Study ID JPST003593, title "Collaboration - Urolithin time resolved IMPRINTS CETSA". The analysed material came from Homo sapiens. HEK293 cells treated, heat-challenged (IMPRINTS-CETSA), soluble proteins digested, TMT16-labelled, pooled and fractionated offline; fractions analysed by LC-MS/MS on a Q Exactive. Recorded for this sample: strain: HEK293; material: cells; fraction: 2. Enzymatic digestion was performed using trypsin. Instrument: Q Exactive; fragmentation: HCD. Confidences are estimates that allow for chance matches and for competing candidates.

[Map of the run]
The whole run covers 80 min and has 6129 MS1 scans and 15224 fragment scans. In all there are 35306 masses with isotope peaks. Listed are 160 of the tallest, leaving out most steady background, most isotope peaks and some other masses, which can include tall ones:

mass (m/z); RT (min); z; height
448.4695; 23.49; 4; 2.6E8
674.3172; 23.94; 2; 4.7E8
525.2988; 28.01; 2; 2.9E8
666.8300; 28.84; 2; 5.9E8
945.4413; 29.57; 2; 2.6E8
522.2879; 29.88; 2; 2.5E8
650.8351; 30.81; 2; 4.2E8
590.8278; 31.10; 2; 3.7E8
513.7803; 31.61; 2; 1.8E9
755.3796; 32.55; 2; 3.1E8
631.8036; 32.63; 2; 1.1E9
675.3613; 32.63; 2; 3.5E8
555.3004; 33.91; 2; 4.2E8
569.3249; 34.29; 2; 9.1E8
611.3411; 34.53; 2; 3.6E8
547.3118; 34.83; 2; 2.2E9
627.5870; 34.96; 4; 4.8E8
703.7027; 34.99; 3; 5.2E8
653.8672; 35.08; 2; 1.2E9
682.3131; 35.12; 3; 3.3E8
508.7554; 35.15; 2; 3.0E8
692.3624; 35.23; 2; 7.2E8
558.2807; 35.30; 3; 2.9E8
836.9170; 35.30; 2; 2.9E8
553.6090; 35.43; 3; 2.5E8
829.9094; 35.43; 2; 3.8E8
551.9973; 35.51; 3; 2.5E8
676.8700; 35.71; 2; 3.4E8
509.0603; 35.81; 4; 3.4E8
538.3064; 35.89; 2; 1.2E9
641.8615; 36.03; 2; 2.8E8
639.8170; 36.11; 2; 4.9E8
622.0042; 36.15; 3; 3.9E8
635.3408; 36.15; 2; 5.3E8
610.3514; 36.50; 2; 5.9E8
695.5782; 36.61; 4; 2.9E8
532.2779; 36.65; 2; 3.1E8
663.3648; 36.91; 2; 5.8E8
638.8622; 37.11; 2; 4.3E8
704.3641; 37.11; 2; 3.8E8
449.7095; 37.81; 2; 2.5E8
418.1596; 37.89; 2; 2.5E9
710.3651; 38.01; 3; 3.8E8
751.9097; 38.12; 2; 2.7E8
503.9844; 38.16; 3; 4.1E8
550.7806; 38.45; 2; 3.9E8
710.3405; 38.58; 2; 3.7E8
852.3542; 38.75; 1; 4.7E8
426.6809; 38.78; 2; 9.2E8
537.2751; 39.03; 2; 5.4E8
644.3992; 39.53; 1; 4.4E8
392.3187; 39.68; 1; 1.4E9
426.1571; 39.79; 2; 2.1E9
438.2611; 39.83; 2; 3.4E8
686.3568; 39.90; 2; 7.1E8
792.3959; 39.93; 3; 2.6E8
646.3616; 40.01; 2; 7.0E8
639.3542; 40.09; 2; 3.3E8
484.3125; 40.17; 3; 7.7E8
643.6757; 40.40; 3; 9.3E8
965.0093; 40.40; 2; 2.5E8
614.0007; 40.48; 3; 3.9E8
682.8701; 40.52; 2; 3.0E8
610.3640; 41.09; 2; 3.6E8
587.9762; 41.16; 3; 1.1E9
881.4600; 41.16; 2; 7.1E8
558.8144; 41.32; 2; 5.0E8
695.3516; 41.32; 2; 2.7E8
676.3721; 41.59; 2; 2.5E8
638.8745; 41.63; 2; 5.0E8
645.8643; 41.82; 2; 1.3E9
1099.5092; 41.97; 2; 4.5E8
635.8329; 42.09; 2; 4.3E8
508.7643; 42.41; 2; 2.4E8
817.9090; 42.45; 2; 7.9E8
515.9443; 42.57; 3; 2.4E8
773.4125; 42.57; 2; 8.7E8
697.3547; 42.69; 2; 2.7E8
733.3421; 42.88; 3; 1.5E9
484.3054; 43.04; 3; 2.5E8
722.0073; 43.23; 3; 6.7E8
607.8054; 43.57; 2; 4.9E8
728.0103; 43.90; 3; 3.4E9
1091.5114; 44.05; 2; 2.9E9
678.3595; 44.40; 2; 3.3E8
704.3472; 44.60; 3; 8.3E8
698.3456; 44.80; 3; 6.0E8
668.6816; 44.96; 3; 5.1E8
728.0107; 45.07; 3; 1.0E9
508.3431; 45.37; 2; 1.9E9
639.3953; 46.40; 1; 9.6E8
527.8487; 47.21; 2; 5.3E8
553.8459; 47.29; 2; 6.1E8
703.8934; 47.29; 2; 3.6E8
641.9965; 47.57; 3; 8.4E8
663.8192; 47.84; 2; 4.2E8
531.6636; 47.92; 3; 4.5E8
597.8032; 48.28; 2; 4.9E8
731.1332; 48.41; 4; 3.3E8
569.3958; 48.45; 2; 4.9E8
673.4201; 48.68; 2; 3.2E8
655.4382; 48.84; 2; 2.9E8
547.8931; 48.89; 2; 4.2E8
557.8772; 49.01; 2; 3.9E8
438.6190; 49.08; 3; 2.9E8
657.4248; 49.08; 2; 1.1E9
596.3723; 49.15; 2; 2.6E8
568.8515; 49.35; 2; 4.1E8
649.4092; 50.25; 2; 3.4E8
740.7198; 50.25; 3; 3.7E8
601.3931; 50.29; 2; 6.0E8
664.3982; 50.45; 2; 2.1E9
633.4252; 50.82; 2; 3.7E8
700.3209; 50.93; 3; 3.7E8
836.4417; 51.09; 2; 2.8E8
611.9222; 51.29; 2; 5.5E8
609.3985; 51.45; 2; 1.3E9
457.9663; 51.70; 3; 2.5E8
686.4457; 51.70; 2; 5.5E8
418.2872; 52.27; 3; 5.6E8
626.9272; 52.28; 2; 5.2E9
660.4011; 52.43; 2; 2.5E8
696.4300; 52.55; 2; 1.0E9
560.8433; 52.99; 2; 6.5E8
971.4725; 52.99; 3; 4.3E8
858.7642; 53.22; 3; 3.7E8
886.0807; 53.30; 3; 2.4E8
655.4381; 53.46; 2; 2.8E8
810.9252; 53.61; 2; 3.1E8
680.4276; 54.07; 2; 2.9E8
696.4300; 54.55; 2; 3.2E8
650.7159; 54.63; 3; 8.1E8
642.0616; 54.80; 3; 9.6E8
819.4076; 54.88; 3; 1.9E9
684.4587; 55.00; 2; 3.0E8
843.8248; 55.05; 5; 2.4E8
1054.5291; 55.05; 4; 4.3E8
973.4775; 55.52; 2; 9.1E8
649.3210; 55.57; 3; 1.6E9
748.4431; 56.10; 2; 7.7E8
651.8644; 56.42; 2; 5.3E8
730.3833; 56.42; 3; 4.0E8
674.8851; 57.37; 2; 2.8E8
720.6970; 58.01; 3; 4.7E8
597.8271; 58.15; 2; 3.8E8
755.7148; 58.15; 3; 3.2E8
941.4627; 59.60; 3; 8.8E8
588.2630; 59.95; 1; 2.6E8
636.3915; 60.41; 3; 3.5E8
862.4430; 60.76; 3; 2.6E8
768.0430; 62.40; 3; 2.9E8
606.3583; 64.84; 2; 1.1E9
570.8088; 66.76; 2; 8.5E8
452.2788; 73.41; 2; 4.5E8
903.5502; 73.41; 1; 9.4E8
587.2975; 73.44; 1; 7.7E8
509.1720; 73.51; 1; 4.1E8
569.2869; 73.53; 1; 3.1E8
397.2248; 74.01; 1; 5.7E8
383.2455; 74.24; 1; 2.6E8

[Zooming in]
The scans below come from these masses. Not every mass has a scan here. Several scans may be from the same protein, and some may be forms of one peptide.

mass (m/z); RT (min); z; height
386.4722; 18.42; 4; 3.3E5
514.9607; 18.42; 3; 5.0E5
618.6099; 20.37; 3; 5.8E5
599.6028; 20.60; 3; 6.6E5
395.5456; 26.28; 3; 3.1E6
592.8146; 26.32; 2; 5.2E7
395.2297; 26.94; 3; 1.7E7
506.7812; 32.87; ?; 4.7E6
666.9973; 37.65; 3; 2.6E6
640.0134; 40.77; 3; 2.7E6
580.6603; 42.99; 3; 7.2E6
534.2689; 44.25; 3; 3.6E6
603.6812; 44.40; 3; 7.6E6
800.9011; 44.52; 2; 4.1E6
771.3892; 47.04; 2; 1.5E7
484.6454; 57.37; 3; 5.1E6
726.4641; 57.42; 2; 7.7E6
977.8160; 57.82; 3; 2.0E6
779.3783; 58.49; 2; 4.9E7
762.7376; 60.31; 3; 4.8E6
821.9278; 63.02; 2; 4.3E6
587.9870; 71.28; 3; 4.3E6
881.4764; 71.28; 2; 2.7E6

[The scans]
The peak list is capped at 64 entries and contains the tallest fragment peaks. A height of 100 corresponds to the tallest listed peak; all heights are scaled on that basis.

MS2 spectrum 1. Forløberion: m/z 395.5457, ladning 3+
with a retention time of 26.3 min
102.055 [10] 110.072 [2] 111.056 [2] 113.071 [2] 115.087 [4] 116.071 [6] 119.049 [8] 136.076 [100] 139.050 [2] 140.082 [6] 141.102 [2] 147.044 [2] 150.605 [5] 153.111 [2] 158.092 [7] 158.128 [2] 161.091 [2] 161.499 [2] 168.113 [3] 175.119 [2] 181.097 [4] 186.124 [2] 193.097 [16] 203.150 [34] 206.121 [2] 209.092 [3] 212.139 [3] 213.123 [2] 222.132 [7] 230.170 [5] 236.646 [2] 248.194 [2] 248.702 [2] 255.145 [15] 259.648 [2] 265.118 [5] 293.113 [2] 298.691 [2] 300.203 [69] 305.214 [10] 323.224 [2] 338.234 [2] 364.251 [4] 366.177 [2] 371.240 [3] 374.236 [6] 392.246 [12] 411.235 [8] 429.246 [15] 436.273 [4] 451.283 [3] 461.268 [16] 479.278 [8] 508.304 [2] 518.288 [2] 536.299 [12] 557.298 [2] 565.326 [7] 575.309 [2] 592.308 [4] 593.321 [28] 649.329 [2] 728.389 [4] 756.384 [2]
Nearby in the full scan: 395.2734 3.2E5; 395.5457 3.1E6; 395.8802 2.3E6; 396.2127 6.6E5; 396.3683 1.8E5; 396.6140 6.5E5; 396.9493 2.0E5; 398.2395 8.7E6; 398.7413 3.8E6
Peak assignments: y1 203.150; y2 300.203; y2(2+) 150.605; y3 429.246; y4 592.308; y5 649.329; b1 392.246; b2 479.278; b3 536.299; b4 593.321; b5 756.384; y1-NH3 186.124; y3-H2O 411.235; y3-H2O(2+) 206.121; b2-H2O 461.268; b3-H2O 518.288; b4-H2O 575.309; a1 364.251; a2 451.283; a3 508.304; a4 565.326; a5 728.389; YE-CO internal 265.118; YE internal 293.113; immonium E 102.055; immonium Y 136.076; intact tag 305.214
Proposed sequence: [+304.2071]-SSGGYEPR[+28.0313] - fairly confident, 90%

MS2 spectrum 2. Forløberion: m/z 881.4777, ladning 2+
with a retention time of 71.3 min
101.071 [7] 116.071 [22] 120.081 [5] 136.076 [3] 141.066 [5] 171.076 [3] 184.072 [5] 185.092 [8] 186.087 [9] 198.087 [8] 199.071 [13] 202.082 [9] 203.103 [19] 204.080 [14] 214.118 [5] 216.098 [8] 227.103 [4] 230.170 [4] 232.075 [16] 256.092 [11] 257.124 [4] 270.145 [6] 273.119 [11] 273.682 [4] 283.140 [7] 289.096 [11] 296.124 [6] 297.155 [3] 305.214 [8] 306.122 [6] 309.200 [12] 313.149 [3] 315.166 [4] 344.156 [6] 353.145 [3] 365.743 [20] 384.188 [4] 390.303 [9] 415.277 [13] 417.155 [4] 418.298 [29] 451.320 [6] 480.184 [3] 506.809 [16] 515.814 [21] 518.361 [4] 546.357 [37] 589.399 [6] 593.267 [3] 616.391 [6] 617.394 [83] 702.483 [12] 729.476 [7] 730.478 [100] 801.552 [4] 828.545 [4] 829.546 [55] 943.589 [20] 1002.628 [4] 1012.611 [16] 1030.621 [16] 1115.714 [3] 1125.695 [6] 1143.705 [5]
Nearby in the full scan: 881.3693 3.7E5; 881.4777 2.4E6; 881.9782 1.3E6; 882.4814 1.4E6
Peak assignments: y1 116.071; y2 203.103; b1 418.298; b2 546.357; b3 617.394; b4 730.478; b5 829.546; b6 943.589; b7 1030.621; b8 1143.705; y2-H2O 185.092; y3-H2O 313.149; b7-H2O 1012.611; b8-H2O 1125.695; a1 390.303; a2 518.361; a3 589.399; a4 702.483; a5 801.552; a7 1002.628; a8 1115.714; NS-H2O internal 184.072; GQ internal 186.087; QS-H2O internal 198.087; NS internal 202.082; C[+57.0215]A-CO internal 204.080; VN internal 214.118; QS internal 216.098; C[+57.0215]A internal 232.075; AGQ internal 257.124; GQS internal 273.119; C[+57.0215]AG internal 289.096; NSL-H2O internal 297.155; NSL internal 315.166; AGQS internal 344.156; C[+57.0215]AGQ internal 417.155; immonium Q 101.071; intact tag 305.214
Proposed sequence: [+304.2071]-LQALVNSLC[+57.0215]AGQSP - confident, 99%

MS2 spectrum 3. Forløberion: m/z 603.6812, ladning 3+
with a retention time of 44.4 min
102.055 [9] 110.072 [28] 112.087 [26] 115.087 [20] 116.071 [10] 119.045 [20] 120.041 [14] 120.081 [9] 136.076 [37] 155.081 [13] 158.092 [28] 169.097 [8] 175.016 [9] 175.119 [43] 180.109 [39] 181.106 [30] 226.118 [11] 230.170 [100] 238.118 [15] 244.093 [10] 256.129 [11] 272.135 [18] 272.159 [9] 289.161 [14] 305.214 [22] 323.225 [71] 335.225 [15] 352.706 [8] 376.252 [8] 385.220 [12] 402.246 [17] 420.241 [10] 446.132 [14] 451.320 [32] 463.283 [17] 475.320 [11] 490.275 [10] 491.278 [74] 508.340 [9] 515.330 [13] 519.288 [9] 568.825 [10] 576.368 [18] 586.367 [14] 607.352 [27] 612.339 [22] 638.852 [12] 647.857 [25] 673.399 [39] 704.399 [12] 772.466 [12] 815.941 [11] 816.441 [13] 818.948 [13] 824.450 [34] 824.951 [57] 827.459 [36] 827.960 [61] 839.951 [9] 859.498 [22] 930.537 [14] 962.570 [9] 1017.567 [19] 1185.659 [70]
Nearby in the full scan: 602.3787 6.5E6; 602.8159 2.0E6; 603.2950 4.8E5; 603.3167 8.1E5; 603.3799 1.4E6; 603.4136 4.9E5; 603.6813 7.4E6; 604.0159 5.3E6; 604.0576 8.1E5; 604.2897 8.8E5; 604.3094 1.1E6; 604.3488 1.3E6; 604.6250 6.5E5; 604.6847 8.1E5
Peak assignments: y1 175.119; y3 289.161; y4 402.246; y5 515.330; y6 586.367; y7 673.399; y8 772.466; y9 859.498; y10 930.537; y11 1017.567; y13 1185.659; b7(2+) 519.288; b8(2+) 568.825; b9(2+) 612.339; b10(2+) 647.857; b11(2+) 704.399; y1-NH3 158.092; y3-NH3 272.135; y4-NH3 385.220; b2-NH3 607.352; b3-NH3(2+) 352.706; b10-H2O(2+) 638.852; PAS-H2O internal 238.118; PAS internal 256.129; SAL internal 272.159; immonium R-NH3 112.087; immonium Y 136.076; intact tag 305.214
Proposed sequence: [+304.2071]-YRPASASVSALIGGR - confident, 99%

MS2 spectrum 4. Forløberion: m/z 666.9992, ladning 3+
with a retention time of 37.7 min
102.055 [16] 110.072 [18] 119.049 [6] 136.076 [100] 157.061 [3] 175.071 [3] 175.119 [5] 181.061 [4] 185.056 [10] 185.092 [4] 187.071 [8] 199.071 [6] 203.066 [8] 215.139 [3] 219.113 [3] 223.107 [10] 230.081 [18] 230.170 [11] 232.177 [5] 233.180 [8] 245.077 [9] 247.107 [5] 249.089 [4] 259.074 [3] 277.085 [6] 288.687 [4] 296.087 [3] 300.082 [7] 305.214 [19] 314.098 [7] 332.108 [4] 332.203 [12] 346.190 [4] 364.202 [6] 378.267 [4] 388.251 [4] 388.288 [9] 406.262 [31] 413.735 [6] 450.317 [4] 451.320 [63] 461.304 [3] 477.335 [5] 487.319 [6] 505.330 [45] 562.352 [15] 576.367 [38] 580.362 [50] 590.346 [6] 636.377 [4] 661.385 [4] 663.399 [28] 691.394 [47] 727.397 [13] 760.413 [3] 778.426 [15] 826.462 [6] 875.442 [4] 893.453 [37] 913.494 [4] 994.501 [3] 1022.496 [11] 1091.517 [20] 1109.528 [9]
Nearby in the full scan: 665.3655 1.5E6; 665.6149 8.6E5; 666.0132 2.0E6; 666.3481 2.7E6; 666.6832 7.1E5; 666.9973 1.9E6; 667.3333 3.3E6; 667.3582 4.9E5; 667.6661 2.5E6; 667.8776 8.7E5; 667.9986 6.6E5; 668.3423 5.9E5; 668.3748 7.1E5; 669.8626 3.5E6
Peak assignments: y1 451.320; y2 580.362; y3 727.397; y3(2+) 364.202; b1 406.262; b2 505.330; b3 576.367; b4 691.394; b5 778.426; b6 893.453; b7 1022.496; b8 1109.528; y2-H2O 562.352; y3-CH4SO(2+) 332.203; y4-CH4SO 826.462; y5-CH4SO 913.494; b2-H2O 487.319; b5-H2O 760.413; b6-H2O 875.442; b8-H2O 1091.517; a1 378.267; a2 477.335; a4 663.399; a7 994.501; DS-CO internal 175.071; DS-H2O internal 185.056; AD internal 187.071; DS internal 203.066; DE internal 245.077; M[+15.9949]E-CO internal 249.089; M[+15.9949]E-H2O internal 259.074; M[+15.9949]E internal 277.085; SDE-H2O internal 314.098; SDE internal 332.108; immonium E 102.055; immonium Y 136.076; intact tag 305.214
Proposed sequence: [+304.2071]-TVADSDESYM[+15.9949]EK[+304.2071] - confident, 99%

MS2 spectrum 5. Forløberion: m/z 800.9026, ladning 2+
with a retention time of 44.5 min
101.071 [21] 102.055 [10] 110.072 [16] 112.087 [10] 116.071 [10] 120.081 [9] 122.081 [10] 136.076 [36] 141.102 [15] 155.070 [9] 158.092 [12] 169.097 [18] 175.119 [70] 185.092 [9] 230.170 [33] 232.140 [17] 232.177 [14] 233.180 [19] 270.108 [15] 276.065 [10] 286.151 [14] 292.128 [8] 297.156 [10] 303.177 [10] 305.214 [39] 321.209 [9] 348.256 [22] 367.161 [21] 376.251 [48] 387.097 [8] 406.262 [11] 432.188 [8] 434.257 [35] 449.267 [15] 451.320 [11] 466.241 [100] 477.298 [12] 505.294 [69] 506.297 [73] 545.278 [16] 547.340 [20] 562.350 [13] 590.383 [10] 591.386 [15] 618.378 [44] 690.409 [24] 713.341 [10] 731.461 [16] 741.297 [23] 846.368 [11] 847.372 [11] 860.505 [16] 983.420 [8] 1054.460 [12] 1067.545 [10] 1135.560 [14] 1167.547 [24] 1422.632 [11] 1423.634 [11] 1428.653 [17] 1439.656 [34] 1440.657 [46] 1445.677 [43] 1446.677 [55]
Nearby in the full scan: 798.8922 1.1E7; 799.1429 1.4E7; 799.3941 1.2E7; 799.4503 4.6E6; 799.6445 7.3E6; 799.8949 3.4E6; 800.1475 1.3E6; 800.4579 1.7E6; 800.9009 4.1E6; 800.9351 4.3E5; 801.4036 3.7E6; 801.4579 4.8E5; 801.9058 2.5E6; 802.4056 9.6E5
Peak assignments: y1 175.119; y2 303.177; y3 466.241; y5 741.297; y7 983.420; y8 1054.460; y9 1167.547; b1 434.257; b2 547.340; b3 618.378; b4 731.461; b5 860.505; b7 1135.560; y1-NH3 158.092; y2-NH3 286.151; a1 406.262; a3 590.383; immonium Q 101.071; immonium E 102.055; immonium R-NH3 112.087; immonium Y 136.076; intact tag 305.214
Proposed sequence: [+304.2071]-ELALEC[+57.0215]DYQR - confident, 99%

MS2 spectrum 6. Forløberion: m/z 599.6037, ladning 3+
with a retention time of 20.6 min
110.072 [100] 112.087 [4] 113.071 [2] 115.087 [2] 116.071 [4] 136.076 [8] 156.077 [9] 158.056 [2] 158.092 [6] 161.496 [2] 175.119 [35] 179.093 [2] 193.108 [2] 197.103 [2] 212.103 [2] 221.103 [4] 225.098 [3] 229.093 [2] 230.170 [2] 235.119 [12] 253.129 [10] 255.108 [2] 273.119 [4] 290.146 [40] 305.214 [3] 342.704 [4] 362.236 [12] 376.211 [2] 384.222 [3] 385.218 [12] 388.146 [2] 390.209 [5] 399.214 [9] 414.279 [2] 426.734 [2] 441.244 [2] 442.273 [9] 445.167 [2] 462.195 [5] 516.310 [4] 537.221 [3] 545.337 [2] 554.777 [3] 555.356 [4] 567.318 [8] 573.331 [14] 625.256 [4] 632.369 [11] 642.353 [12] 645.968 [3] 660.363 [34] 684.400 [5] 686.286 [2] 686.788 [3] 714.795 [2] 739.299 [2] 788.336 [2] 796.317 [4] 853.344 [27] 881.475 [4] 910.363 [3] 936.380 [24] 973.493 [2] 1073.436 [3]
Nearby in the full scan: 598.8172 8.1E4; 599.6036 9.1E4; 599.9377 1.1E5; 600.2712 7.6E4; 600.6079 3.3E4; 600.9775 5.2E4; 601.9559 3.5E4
Peak assignments: y1 175.119; y2 290.146; y4 462.195; y5 625.256; y6 739.299; y7 796.317; y8 853.344; b1 362.236; b3 516.310; b4 573.331; b5 660.363; b6(2+) 399.214; y1-NH3 158.092; y2-NH3 273.119; y3-NH3 388.146; y4-NH3 445.167; y9-CH4SO 936.380; y10-CH4SO 1073.436; b5-H2O 642.353; b6-H2O(2+) 390.209; a4 545.337; a5 632.369; SH-CO internal 197.103; PGG internal 212.103; SH internal 225.098; GGN internal 229.093; immonium H 110.072; immonium R-NH3 112.087; immonium Y 136.076; intact tag 305.214
Proposed sequence: [+304.2071]-GPGGSHM[+15.9949]GGNYGDDR - confident, 99%

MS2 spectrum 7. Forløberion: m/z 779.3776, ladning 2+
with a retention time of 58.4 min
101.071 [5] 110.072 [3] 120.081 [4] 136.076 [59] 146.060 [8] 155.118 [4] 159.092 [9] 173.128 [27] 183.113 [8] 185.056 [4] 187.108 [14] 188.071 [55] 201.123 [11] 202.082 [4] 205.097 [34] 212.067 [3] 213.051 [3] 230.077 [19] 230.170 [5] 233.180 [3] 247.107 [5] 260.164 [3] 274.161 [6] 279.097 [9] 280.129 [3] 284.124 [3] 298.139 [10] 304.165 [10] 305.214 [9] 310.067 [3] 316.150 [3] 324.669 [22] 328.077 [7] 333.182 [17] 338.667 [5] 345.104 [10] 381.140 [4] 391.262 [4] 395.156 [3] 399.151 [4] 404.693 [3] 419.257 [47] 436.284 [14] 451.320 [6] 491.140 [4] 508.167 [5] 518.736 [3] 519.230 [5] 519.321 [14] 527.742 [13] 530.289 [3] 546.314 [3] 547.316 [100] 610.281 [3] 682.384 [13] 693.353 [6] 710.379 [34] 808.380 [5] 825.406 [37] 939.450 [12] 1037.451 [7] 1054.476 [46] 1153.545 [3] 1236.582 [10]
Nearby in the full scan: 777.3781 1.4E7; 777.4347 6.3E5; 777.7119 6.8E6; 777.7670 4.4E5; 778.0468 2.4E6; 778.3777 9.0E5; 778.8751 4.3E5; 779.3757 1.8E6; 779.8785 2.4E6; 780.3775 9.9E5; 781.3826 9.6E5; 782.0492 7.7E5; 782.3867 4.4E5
Peak assignments: y1 205.097; y2 304.165; b1 419.257; b2 547.316; b3 710.379; b4 825.406; b5 939.450; b6 1054.476; b7 1153.545; b2-NH3 530.289; b3-NH3 693.353; b4-NH3 808.380; b6-NH3 1037.451; b8-H2O 1236.582; a1 391.262; a2 519.321; a3 682.384; VT-CO internal 173.128; VT-H2O internal 183.113; VT internal 201.123; DN-CO internal 202.082; DN internal 230.077; YD internal 279.097; DVT-H2O internal 298.139; DVT internal 316.150; DND internal 345.104; YDND internal 508.167; immonium Q 101.071; immonium Y 136.076; immonium W 159.092; intact tag 305.214
Proposed sequence: [+304.2071]-NQYDNDVTVW - confident, 99%

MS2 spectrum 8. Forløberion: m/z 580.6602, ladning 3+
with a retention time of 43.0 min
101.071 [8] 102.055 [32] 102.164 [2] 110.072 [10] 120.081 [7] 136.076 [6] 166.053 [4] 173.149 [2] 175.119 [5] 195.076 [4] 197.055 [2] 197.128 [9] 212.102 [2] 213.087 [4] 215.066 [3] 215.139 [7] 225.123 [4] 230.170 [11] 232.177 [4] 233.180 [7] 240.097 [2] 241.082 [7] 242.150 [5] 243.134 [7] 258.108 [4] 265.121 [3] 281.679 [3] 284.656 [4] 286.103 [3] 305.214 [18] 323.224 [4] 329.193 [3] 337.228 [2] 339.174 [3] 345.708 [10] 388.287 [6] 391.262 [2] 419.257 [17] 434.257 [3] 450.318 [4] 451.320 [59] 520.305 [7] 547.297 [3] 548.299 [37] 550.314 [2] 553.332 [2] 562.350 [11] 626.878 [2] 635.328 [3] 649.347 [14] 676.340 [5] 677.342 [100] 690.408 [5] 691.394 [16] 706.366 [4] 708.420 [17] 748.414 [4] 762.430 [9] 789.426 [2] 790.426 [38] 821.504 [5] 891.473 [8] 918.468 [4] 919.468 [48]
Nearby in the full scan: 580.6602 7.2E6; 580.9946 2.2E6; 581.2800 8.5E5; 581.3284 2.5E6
Peak assignments: y1 451.320; y3 708.420; y4 821.504; b1 419.257; b2 548.299; b3 677.342; b4 790.426; b5 919.468; y2-H2O 562.350; y2-H2O(2+) 281.679; y3-H2O 690.408; y3-NH3 691.394; y3-H2O(2+) 345.708; a1 391.262; a2 520.305; a3 649.347; a4 762.430; a5 891.473; EL-CO internal 215.139; EL-H2O internal 225.123; QE-H2O internal 240.097; IQ internal 242.150; EL internal 243.134; QE internal 258.108; immonium Q 101.071; immonium E 102.055; intact tag 305.214
Proposed sequence: [+304.2071]-NEELEIQEK[+304.2071] - confident, 99%

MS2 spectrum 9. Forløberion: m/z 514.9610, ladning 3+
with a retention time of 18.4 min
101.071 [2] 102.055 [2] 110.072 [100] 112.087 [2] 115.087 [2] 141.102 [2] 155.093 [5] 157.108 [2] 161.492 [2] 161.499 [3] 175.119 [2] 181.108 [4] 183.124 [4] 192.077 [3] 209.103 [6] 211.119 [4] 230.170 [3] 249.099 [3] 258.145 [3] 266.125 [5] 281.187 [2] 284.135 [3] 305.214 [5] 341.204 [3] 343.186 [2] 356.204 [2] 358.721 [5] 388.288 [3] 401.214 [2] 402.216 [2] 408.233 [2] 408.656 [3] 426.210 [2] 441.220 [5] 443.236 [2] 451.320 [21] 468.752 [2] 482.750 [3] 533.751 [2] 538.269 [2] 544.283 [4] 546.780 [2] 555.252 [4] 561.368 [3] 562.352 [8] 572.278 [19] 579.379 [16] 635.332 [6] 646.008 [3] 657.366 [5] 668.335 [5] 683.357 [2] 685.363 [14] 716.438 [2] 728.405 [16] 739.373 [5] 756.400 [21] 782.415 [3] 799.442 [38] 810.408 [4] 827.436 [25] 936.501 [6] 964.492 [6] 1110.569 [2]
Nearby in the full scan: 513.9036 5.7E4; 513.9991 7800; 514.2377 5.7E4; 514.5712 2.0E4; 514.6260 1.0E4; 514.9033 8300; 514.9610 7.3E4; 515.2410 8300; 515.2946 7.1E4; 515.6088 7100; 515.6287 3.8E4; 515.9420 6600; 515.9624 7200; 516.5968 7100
Peak assignments: y1 451.320; y2 579.379; y3 716.438; y3(2+) 358.721; b3 356.204; b4 443.236; b5 572.278; b6 685.363; b6(2+) 343.186; b7 756.400; b8 827.436; b9 964.492; b9(2+) 482.750; b10(2+) 546.780; y2-H2O 561.368; y2-NH3 562.352; b2-NH3 211.119; b4-NH3 426.210; b5-NH3 555.252; b6-NH3 668.335; b7-NH3 739.373; b8-NH3 810.408; b10-NH3(2+) 538.269; a5 544.283; a6 657.366; a7 728.405; a8 799.442; a9 936.501; AH-CO internal 181.108; AH internal 209.103; HQ internal 266.125; immonium Q 101.071; immonium E 102.055; immonium H 110.072; immonium R-NH3 112.087; intact tag 305.214
Proposed sequence: RAQSELAAHQK[+304.2071] - confident, 99%

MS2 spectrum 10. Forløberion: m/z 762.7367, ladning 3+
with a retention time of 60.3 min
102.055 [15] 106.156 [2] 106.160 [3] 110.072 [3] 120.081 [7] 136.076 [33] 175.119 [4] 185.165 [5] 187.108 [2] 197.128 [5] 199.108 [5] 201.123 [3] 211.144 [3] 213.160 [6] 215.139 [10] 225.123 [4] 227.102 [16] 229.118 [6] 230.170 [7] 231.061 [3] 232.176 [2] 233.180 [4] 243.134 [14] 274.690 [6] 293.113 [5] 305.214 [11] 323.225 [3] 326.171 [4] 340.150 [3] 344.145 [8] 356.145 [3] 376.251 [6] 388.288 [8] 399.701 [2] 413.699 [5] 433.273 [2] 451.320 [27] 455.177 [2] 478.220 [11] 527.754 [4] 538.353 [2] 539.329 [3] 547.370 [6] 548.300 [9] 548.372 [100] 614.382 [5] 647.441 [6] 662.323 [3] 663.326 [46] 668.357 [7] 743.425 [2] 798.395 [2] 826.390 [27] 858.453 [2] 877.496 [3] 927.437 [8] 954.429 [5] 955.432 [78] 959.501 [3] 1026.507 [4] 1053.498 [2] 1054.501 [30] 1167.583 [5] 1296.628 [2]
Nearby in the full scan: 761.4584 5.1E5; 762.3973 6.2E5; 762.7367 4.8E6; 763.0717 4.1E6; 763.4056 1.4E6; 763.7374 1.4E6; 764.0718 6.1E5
Peak assignments: y1 451.320; y2 548.372; y2(2+) 274.690; y3 647.441; y5 877.496; b1 376.251; b2 433.273; b3 548.300; b4 663.326; b5 826.390; b6 955.432; b7 1054.501; b8 1167.583; b9 1296.628; a5 798.395; a6 927.437; a7 1026.507; VL-CO internal 185.165; VP internal 197.128; EV-CO internal 201.123; VL internal 213.160; LE-CO internal 215.139; LE-H2O internal 225.123; EV internal 229.118; DD internal 231.061; LE internal 243.134; YE internal 293.113; LDD internal 344.145; immonium E 102.055; immonium Y 136.076; intact tag 305.214
Proposed sequence: [+304.2071]-AGDDYEVLELDDVPK[+304.2071] - confident, 99%

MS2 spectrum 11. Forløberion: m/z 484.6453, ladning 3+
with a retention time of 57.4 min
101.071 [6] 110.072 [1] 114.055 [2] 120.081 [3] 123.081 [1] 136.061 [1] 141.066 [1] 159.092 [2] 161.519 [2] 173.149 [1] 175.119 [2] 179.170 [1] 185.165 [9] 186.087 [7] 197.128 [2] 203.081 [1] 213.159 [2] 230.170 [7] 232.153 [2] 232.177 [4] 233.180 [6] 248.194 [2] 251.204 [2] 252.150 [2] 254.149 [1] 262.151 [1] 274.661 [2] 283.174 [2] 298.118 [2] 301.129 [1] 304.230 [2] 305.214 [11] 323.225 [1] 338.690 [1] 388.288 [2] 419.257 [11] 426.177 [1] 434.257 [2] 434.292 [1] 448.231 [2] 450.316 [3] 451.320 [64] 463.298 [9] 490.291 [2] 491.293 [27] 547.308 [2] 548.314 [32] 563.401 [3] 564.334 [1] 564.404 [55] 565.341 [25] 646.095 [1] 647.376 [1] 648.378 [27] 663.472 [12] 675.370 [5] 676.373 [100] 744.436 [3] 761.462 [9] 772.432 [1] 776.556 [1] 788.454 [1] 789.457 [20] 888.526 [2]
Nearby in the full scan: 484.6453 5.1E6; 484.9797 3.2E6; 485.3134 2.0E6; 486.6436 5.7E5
Peak assignments: y1 451.320; y2 564.404; y3 663.472; y4 776.556; b1 491.293; b2 548.314; b3 676.373; b4 789.457; b5 888.526; y1-NH3 434.292; b4-NH3 772.432; a1 463.298; a3 648.378; a4 761.462; IV-CO internal 185.165; GQ internal 186.087; IV internal 213.159; immonium Q 101.071; immonium W 159.092; intact tag 305.214
Proposed sequence: [+304.2071]-WGQIVLK[+304.2071] - confident, 99%

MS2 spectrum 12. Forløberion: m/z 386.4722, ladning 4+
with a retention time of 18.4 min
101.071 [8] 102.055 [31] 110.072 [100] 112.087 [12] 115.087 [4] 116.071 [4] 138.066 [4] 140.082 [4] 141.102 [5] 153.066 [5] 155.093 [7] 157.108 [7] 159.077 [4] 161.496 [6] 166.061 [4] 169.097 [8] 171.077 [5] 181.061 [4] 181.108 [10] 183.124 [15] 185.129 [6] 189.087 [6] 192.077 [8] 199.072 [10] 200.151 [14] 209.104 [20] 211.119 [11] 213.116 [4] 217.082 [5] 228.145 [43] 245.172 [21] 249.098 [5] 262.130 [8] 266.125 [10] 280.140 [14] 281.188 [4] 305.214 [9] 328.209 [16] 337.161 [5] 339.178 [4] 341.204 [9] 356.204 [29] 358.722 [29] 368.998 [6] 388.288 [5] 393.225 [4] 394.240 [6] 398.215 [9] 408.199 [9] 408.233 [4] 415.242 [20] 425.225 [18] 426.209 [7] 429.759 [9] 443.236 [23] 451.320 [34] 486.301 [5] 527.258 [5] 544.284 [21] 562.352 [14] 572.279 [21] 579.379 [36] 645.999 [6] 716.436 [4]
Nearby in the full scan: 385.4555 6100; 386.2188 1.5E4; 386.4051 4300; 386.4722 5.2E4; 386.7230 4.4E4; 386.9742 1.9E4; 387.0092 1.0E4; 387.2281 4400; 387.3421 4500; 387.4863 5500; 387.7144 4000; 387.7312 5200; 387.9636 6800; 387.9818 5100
Same neutral mass as scan 9, at another charge and at about the same time. Recurring here: scan 9's b3, b4, b5, y1, y2, y3 and y3(2+).
Peak assignments: y1 451.320; y2 579.379; y3 716.436; y3(2+) 358.722; y4(2+) 394.240; y5(2+) 429.759; y6(2+) 486.301; b2 228.145; b3 356.204; b4 443.236; b5 572.279; y2-NH3 562.352; b2-NH3 211.119; b3-NH3 339.178; b4-H2O 425.225; b4-NH3 426.209; b4-H2O(2+) 213.116; a2 200.151; a3 328.209; a4 415.242; a5 544.284; AH-CO internal 181.108; LA internal 185.129; SE-CO internal 189.087; SE-H2O internal 199.072; AH internal 209.104; SE internal 217.082; HQ internal 266.125; AAH internal 280.140; AHQ internal 337.161; LAAH internal 393.225; AAHQ internal 408.199; immonium Q 101.071; immonium E 102.055; immonium H 110.072; immonium R-NH3 112.087; intact tag 305.214
Proposed sequence: RAQSELAAHQK[+304.2071] - confident, 99%

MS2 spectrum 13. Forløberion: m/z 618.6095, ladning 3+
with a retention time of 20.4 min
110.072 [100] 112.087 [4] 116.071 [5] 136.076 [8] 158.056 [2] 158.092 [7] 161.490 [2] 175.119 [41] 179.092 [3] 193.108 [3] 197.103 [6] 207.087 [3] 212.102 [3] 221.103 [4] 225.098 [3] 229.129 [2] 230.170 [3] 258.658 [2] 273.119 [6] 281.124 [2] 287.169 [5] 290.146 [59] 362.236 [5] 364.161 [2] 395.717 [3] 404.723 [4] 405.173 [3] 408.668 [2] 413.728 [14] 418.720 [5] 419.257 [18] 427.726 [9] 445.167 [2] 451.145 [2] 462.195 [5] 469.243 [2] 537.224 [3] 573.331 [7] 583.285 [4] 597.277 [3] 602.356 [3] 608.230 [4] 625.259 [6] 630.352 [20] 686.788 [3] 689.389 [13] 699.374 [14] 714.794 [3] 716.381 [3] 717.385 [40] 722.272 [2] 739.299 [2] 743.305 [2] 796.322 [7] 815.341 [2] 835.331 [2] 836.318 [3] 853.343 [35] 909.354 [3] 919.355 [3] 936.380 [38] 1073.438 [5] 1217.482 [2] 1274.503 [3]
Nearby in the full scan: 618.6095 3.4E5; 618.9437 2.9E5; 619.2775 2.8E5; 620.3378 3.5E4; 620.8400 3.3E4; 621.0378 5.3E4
Compared with scan 6, the neutral mass is about 57.02 Da heavier. Recurring here: scan 6's b1, y1, y2, y4, y5, y6, y7 and y8. Moved by the same mass, divided by the ion's charge: that scan's b3 to 573.331 (b4 here), b4 to 630.352 (b5 here), b5 to 717.385 (b6 here), b6(2+) to 427.726 (b7(2+) here).
Peak assignments: y1 175.119; y2 290.146; y3 405.173; y4 462.195; y5 625.259; y6 739.299; y7 796.322; y8 853.343; b1 362.236; b2 419.257; b4 573.331; b5 630.352; b6 717.385; b7(2+) 427.726; y1-NH3 158.092; y2-NH3 273.119; y4-NH3 445.167; y5-NH3 608.230; y6-NH3 722.272; y8-H2O 835.331; y8-NH3 836.318; y9-CH4SO 936.380; y10-CH4SO 1073.438; b6-H2O 699.374; b7-H2O(2+) 418.720; a5 602.356; a6 689.389; parent-CH4SO(3+) 597.277; SH-CO internal 197.103; SH-H2O internal 207.087; GPG internal 212.102; SH internal 225.098; YGDD internal 451.145; immonium H 110.072; immonium R-NH3 112.087; immonium Y 136.076
Proposed sequence: [+304.2071]-GGPGGSHM[+15.9949]GGNYGDDR - confident, 99%

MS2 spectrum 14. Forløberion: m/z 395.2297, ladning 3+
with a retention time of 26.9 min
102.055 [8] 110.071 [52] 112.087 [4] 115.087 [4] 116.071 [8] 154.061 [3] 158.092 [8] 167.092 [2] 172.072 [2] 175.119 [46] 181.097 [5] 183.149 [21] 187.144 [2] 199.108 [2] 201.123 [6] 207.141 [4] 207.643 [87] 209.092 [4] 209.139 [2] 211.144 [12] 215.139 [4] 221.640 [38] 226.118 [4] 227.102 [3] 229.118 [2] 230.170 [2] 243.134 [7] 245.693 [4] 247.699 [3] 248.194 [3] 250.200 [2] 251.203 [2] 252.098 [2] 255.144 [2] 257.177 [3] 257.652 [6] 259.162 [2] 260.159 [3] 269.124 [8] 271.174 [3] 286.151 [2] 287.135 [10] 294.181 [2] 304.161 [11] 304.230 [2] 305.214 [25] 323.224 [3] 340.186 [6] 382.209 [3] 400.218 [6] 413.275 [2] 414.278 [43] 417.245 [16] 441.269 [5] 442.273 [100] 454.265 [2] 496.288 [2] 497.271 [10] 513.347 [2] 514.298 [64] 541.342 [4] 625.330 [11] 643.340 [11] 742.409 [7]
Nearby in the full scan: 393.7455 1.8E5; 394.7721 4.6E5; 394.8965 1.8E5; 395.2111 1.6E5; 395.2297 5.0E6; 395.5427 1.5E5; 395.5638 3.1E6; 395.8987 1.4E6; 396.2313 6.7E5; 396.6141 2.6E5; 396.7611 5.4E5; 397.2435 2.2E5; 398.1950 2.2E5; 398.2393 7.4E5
Peak assignments: y1 175.119; y2 304.161; y3 417.245; y4 514.298; y4(2+) 257.652; y5 643.340; y6 742.409; b1 442.273; b1(2+) 221.640; b2 541.342; b2(2+) 271.174; y1-NH3 158.092; y2-H2O 286.151; y2-NH3 287.135; y3-NH3 400.218; y4-H2O 496.288; y4-NH3 497.271; y5-H2O 625.330; a1 414.278; a2 513.347; PL-CO internal 183.149; EP-CO internal 199.108; VE-CO internal 201.123; EP-H2O internal 209.092; PL internal 211.144; LE-CO internal 215.139; EP internal 227.102; VE internal 229.118; LE internal 243.134; EPL internal 340.186; immonium E 102.055; immonium H 110.071; immonium R-NH3 112.087; intact tag 305.214
Proposed sequence: [+304.2071]-HVEPLER - confident, 99%

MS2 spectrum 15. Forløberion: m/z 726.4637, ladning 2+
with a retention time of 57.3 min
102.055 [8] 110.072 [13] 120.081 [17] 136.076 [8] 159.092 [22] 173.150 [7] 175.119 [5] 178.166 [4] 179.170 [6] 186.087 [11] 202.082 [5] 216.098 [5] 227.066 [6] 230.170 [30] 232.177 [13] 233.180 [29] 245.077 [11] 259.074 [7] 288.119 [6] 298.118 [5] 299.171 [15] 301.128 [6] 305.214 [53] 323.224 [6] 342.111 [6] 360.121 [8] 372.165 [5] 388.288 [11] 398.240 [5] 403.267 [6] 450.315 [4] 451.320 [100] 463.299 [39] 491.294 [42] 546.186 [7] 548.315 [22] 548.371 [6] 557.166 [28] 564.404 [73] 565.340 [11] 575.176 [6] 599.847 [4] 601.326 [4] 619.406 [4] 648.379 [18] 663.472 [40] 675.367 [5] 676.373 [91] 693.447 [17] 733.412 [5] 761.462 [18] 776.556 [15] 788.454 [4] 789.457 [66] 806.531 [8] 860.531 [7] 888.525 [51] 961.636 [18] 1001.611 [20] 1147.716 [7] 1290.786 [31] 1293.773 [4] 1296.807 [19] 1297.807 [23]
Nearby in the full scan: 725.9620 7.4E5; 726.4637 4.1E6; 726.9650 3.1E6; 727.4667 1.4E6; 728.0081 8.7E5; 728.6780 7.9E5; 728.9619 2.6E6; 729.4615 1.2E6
The same neutral mass as scan 11, at another charge and at about the same time. The peaks in common include that scan's b2, b3, b4, b5, y1, y2, y3 and y4.
Peak assignments: y1 451.320; y2 564.404; y3 663.472; y4 776.556; y6 961.636; b1 491.294; b2 548.315; b3 676.373; b4 789.457; b5 888.525; b6 1001.611; a1 463.299; a3 648.379; a4 761.462; a5 860.531; GQ internal 186.087; GQI internal 299.171; GQIV internal 398.240; immonium W 159.092; intact tag 305.214
Proposed sequence: [+304.2071]-WGQIVLK[+304.2071] - confident, 99%

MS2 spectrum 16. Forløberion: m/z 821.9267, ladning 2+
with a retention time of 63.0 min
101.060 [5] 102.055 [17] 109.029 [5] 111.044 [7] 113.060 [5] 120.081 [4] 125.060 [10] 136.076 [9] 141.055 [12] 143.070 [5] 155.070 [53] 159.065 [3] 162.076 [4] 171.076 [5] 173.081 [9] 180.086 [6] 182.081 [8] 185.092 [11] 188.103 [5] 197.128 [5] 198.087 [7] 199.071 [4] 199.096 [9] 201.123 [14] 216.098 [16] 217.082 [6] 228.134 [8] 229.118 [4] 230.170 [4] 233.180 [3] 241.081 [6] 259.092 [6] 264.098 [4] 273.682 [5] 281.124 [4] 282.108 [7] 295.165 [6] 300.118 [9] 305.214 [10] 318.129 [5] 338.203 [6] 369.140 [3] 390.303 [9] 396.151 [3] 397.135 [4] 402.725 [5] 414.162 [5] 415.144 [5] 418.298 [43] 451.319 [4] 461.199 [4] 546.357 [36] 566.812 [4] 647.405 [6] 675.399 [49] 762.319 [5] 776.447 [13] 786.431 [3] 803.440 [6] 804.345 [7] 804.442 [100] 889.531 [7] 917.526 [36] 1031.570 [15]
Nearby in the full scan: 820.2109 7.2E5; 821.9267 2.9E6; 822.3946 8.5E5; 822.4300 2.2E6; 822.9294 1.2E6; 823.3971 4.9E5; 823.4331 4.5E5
Peak assignments: y1 182.081; y2 295.165; b1 418.298; b2 546.357; b3 675.399; b4 804.442; b5 917.526; b6 1031.570; b4-H2O 786.431; a1 390.303; a3 647.405; a4 776.447; a5 889.531; NT-CO internal 188.103; NT-H2O internal 198.087; TD-H2O internal 199.071; DL-CO internal 201.123; NT internal 216.098; TD internal 217.082; LN internal 228.134; DL internal 229.118; EE-H2O internal 241.081; EE internal 259.092; TTD-H2O internal 300.118; TTD internal 318.129; immonium E 102.055; immonium Y 136.076; intact tag 305.214
Proposed sequence: [+304.2071]-LQEELNTTDLY - confident, 99%

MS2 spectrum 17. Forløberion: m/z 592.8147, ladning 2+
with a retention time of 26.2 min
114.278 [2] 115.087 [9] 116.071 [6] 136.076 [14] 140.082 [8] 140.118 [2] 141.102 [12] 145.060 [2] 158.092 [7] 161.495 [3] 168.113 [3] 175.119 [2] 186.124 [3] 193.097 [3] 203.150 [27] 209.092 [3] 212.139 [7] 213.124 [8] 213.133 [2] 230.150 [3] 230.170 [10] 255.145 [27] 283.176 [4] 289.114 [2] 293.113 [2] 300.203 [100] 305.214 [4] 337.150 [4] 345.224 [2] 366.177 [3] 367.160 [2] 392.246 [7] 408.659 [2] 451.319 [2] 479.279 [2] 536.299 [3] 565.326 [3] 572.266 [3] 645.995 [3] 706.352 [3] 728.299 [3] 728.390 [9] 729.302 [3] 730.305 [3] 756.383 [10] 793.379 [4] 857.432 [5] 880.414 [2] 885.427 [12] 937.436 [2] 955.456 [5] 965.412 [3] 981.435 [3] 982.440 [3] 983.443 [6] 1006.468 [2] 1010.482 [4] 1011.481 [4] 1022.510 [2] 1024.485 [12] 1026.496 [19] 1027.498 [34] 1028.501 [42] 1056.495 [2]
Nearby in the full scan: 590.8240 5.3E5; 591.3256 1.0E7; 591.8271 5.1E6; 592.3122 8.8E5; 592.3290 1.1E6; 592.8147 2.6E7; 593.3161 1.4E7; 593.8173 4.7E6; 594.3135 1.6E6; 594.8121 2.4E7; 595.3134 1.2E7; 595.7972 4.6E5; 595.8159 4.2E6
Same neutral mass as scan 1, at another charge and at about the same time. The peaks in common include scan 1's b1, b2, b3, b5, y1 and y2.
Peak assignments: y1 203.150; y2 300.203; y6 706.352; y7 793.379; b1 392.246; b2 479.279; b3 536.299; b5 756.383; b6 885.427; y1-NH3 186.124; y2-NH3 283.176; a5 728.390; a6 857.432; immonium Y 136.076; intact tag 305.214
Proposed sequence: [+304.2071]-SSGGYEPR[+28.0313] - fairly confident, 90%

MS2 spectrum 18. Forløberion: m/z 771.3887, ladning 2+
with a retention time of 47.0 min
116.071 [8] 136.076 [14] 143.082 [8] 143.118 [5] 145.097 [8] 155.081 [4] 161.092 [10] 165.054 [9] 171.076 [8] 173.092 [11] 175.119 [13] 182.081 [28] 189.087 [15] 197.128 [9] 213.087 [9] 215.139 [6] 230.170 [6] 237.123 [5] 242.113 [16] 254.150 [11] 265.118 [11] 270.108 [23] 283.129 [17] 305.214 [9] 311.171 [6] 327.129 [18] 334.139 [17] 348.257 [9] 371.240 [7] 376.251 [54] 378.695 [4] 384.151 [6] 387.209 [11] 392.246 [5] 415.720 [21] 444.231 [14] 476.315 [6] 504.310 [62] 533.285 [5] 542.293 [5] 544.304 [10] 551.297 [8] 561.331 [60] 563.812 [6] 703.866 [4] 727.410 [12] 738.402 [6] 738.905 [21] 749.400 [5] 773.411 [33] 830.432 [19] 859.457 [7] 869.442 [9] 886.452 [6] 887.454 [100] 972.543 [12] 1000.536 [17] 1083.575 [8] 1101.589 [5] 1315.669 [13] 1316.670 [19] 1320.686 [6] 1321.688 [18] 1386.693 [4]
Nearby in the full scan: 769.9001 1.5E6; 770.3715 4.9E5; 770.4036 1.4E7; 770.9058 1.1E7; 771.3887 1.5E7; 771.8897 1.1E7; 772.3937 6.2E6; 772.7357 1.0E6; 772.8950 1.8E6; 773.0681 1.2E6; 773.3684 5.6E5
Peak assignments: y1 182.081; y2 283.129; b1 376.251; b2 504.310; b3 561.331; b5 773.411; b6 830.432; b7 887.454; b8 1000.536; b9 1101.589; y2-H2O 265.118; b3-NH3 544.304; b7-H2O 869.442; b9-H2O 1083.575; a1 348.257; a2 476.315; a7 859.457; a8 972.543; TA-CO internal 145.097; GP internal 155.081; ST-CO internal 161.092; ST-H2O internal 171.076; TA internal 173.092; ST internal 189.087; LT-H2O internal 197.128; PD internal 213.087; LT internal 215.139; GPD internal 270.108; GPDG internal 327.129; immonium Y 136.076; intact tag 305.214
Proposed sequence: [+304.2071]-AQGPDGGLTASTY - confident, 99%

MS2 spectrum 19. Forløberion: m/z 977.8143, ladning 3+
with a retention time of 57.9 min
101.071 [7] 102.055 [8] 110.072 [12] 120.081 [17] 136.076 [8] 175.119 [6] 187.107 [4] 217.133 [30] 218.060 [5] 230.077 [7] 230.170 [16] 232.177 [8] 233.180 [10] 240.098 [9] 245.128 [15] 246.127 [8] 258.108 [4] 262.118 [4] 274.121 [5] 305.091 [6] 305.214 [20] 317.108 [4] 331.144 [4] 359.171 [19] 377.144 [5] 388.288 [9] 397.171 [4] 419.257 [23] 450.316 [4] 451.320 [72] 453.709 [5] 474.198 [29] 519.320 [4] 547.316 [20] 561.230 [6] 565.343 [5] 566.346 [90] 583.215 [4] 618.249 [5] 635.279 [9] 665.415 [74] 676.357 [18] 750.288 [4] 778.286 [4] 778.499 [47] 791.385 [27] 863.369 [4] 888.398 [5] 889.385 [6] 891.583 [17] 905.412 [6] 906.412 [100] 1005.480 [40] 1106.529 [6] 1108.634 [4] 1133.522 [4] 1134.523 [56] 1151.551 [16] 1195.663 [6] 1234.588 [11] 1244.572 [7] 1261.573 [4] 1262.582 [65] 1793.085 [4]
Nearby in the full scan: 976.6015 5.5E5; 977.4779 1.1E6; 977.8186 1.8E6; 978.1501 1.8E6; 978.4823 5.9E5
Peak assignments: y1 451.320; y2 566.346; y3 665.415; y4 778.499; y5 891.583; y7 1108.634; y8 1195.663; b1 419.257; b2 547.316; b3 676.357; b4 791.385; b5 906.412; b6 1005.480; b7 1134.523; b8 1262.582; b5-H2O 888.398; b5-NH3 889.385; b8-H2O 1244.572; a2 519.320; a7 1106.529; a8 1234.588; PF-CO internal 217.133; GC[+57.0215] internal 218.060; ND internal 230.077; QE-H2O internal 240.098; PF internal 245.128; C[+57.0215]L-CO internal 246.127; QE internal 258.108; FN internal 262.118; C[+57.0215]L internal 274.121; SGC[+57.0215] internal 305.091; NDS internal 317.108; GC[+57.0215]L internal 331.144; PFN internal 359.171; FND internal 377.144; PFND internal 474.198; PFNDS internal 561.230; PFNDSG internal 618.249; immonium Q 101.071; immonium E 102.055; immonium F 120.081; intact tag 305.214
Proposed sequence: [+304.2071]-NQEDDVEQPFNDSGC[+57.0215]LLVDK[+304.2071] via the M+1 peak - fairly confident, 95%

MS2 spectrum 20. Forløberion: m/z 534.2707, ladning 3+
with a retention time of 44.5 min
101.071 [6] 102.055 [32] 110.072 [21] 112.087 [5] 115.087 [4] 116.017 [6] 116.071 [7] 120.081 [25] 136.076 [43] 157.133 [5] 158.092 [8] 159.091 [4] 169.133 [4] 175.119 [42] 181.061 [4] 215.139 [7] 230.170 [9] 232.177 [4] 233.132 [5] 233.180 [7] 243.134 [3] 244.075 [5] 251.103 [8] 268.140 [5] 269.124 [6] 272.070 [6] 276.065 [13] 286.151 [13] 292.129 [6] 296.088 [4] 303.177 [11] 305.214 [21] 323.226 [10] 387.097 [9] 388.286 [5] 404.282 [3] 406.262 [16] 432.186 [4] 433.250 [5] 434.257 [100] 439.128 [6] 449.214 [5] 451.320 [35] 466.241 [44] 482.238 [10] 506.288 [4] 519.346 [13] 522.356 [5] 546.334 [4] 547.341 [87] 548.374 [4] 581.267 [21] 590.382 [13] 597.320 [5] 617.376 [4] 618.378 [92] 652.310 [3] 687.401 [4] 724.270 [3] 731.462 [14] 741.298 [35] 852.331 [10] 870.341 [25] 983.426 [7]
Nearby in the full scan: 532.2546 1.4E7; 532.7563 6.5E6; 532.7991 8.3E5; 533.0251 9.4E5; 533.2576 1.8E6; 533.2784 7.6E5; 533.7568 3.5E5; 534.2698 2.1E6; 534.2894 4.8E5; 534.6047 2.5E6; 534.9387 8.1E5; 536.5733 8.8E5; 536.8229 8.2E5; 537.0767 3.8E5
Same neutral mass as scan 5, in a different charge state and at about the same time. Shared peaks include scan 5's b2, b3, b4, y1, y2, y3, y5 and y7.
Peak assignments: y1 175.119; y2 303.177; y3 466.241; y4 581.267; y5 741.298; y6 870.341; y7 983.426; b1 434.257; b2 547.341; b3 618.378; b4 731.462; y1-NH3 158.092; y2-NH3 286.151; y3-NH3 449.214; y5-NH3 724.270; y6-H2O 852.331; a1 406.262; a2 519.346; a3 590.382; LE-CO internal 215.139; LE internal 243.134; C[+57.0215]D internal 276.065; YQ internal 292.129; C[+57.0215]DY internal 439.128; immonium Q 101.071; immonium E 102.055; immonium R-NH3 112.087; immonium Y 136.076; intact tag 305.214
Proposed sequence: [+304.2071]-ELALEC[+57.0215]DYQR - confident, 99%

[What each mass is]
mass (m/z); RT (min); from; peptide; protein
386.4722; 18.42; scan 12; RAQSELAAHQK[+304.2071]; PSMA1
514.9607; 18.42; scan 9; RAQSELAAHQK[+304.2071]; PSMA1
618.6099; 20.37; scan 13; [+304.2071]-GGPGGSHM[+15.9949]GGNYGDDR; FUS
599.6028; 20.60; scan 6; [+304.2071]-GPGGSHM[+15.9949]GGNYGDDR; FUS
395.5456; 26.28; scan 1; [+304.2071]-SSGGYEPR[+28.0313]; FUS
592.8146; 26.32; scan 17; [+304.2071]-SSGGYEPR[+28.0313]; FUS
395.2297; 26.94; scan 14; [+304.2071]-HVEPLER; SERPINH1
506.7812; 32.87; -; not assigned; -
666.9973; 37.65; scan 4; [+304.2071]-TVADSDESYM[+15.9949]EK[+304.2071]; CLSPN
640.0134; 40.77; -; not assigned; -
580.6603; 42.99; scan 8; [+304.2071]-NEELEIQEK[+304.2071]; CLSPN
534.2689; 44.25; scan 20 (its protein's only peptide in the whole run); [+304.2071]-ELALEC[+57.0215]DYQR; COQ8A (rests on one peptide)
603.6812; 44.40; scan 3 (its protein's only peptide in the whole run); [+304.2071]-YRPASASVSALIGGR; CRK (rests on one peptide)
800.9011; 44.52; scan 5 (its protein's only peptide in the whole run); [+304.2071]-ELALEC[+57.0215]DYQR; COQ8A (rests on one peptide)
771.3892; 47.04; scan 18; [+304.2071]-AQGPDGGLTASTY; NAPRT
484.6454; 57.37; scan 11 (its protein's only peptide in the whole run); [+304.2071]-WGQIVLK[+304.2071]; RNPEP (rests on one peptide)
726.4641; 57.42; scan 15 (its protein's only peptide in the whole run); [+304.2071]-WGQIVLK[+304.2071]; RNPEP (rests on one peptide)
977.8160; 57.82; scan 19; [+304.2071]-NQEDDVEQPFNDSGC[+57.0215]LLVDK[+304.2071] via the M+1 peak; CLSPN
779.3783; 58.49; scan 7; [+304.2071]-NQYDNDVTVW; PSMA1
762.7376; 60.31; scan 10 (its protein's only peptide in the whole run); [+304.2071]-AGDDYEVLELDDVPK[+304.2071]; PJA2 (rests on one peptide)
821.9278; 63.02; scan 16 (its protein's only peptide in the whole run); [+304.2071]-LQEELNTTDLY; THADA (rests on one peptide)
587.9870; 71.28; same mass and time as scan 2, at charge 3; [+304.2071]-LQALVNSLC[+57.0215]AGQSP; NAPRT
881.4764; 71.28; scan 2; [+304.2071]-LQALVNSLC[+57.0215]AGQSP; NAPRT

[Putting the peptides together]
- Scans 1, 6, 13 and 17: 3 peptides of RNA-binding protein FUS (FUS, P35637). These scans cover residues 235-242 and 457-472 of its 526 residues.
- Scans 2 and 18: 2 peptides of Nicotinate phosphoribosyltransferase (NAPRT, Q6XQN6). These scans cover residues 173-185 and 525-538 of its 538 residues.
- Scans 4, 8 and 19: 3 peptides of Claspin (CLSPN, Q9HAW4). These scans cover residues 106-117, 193-212 and 404-412 of its 1339 residues.
- Scans 7, 9 and 12: 2 peptides of Proteasome subunit alpha type-1 (PSMA1, P25786). These scans cover residues 4-13 and 51-61 of its 263 residues.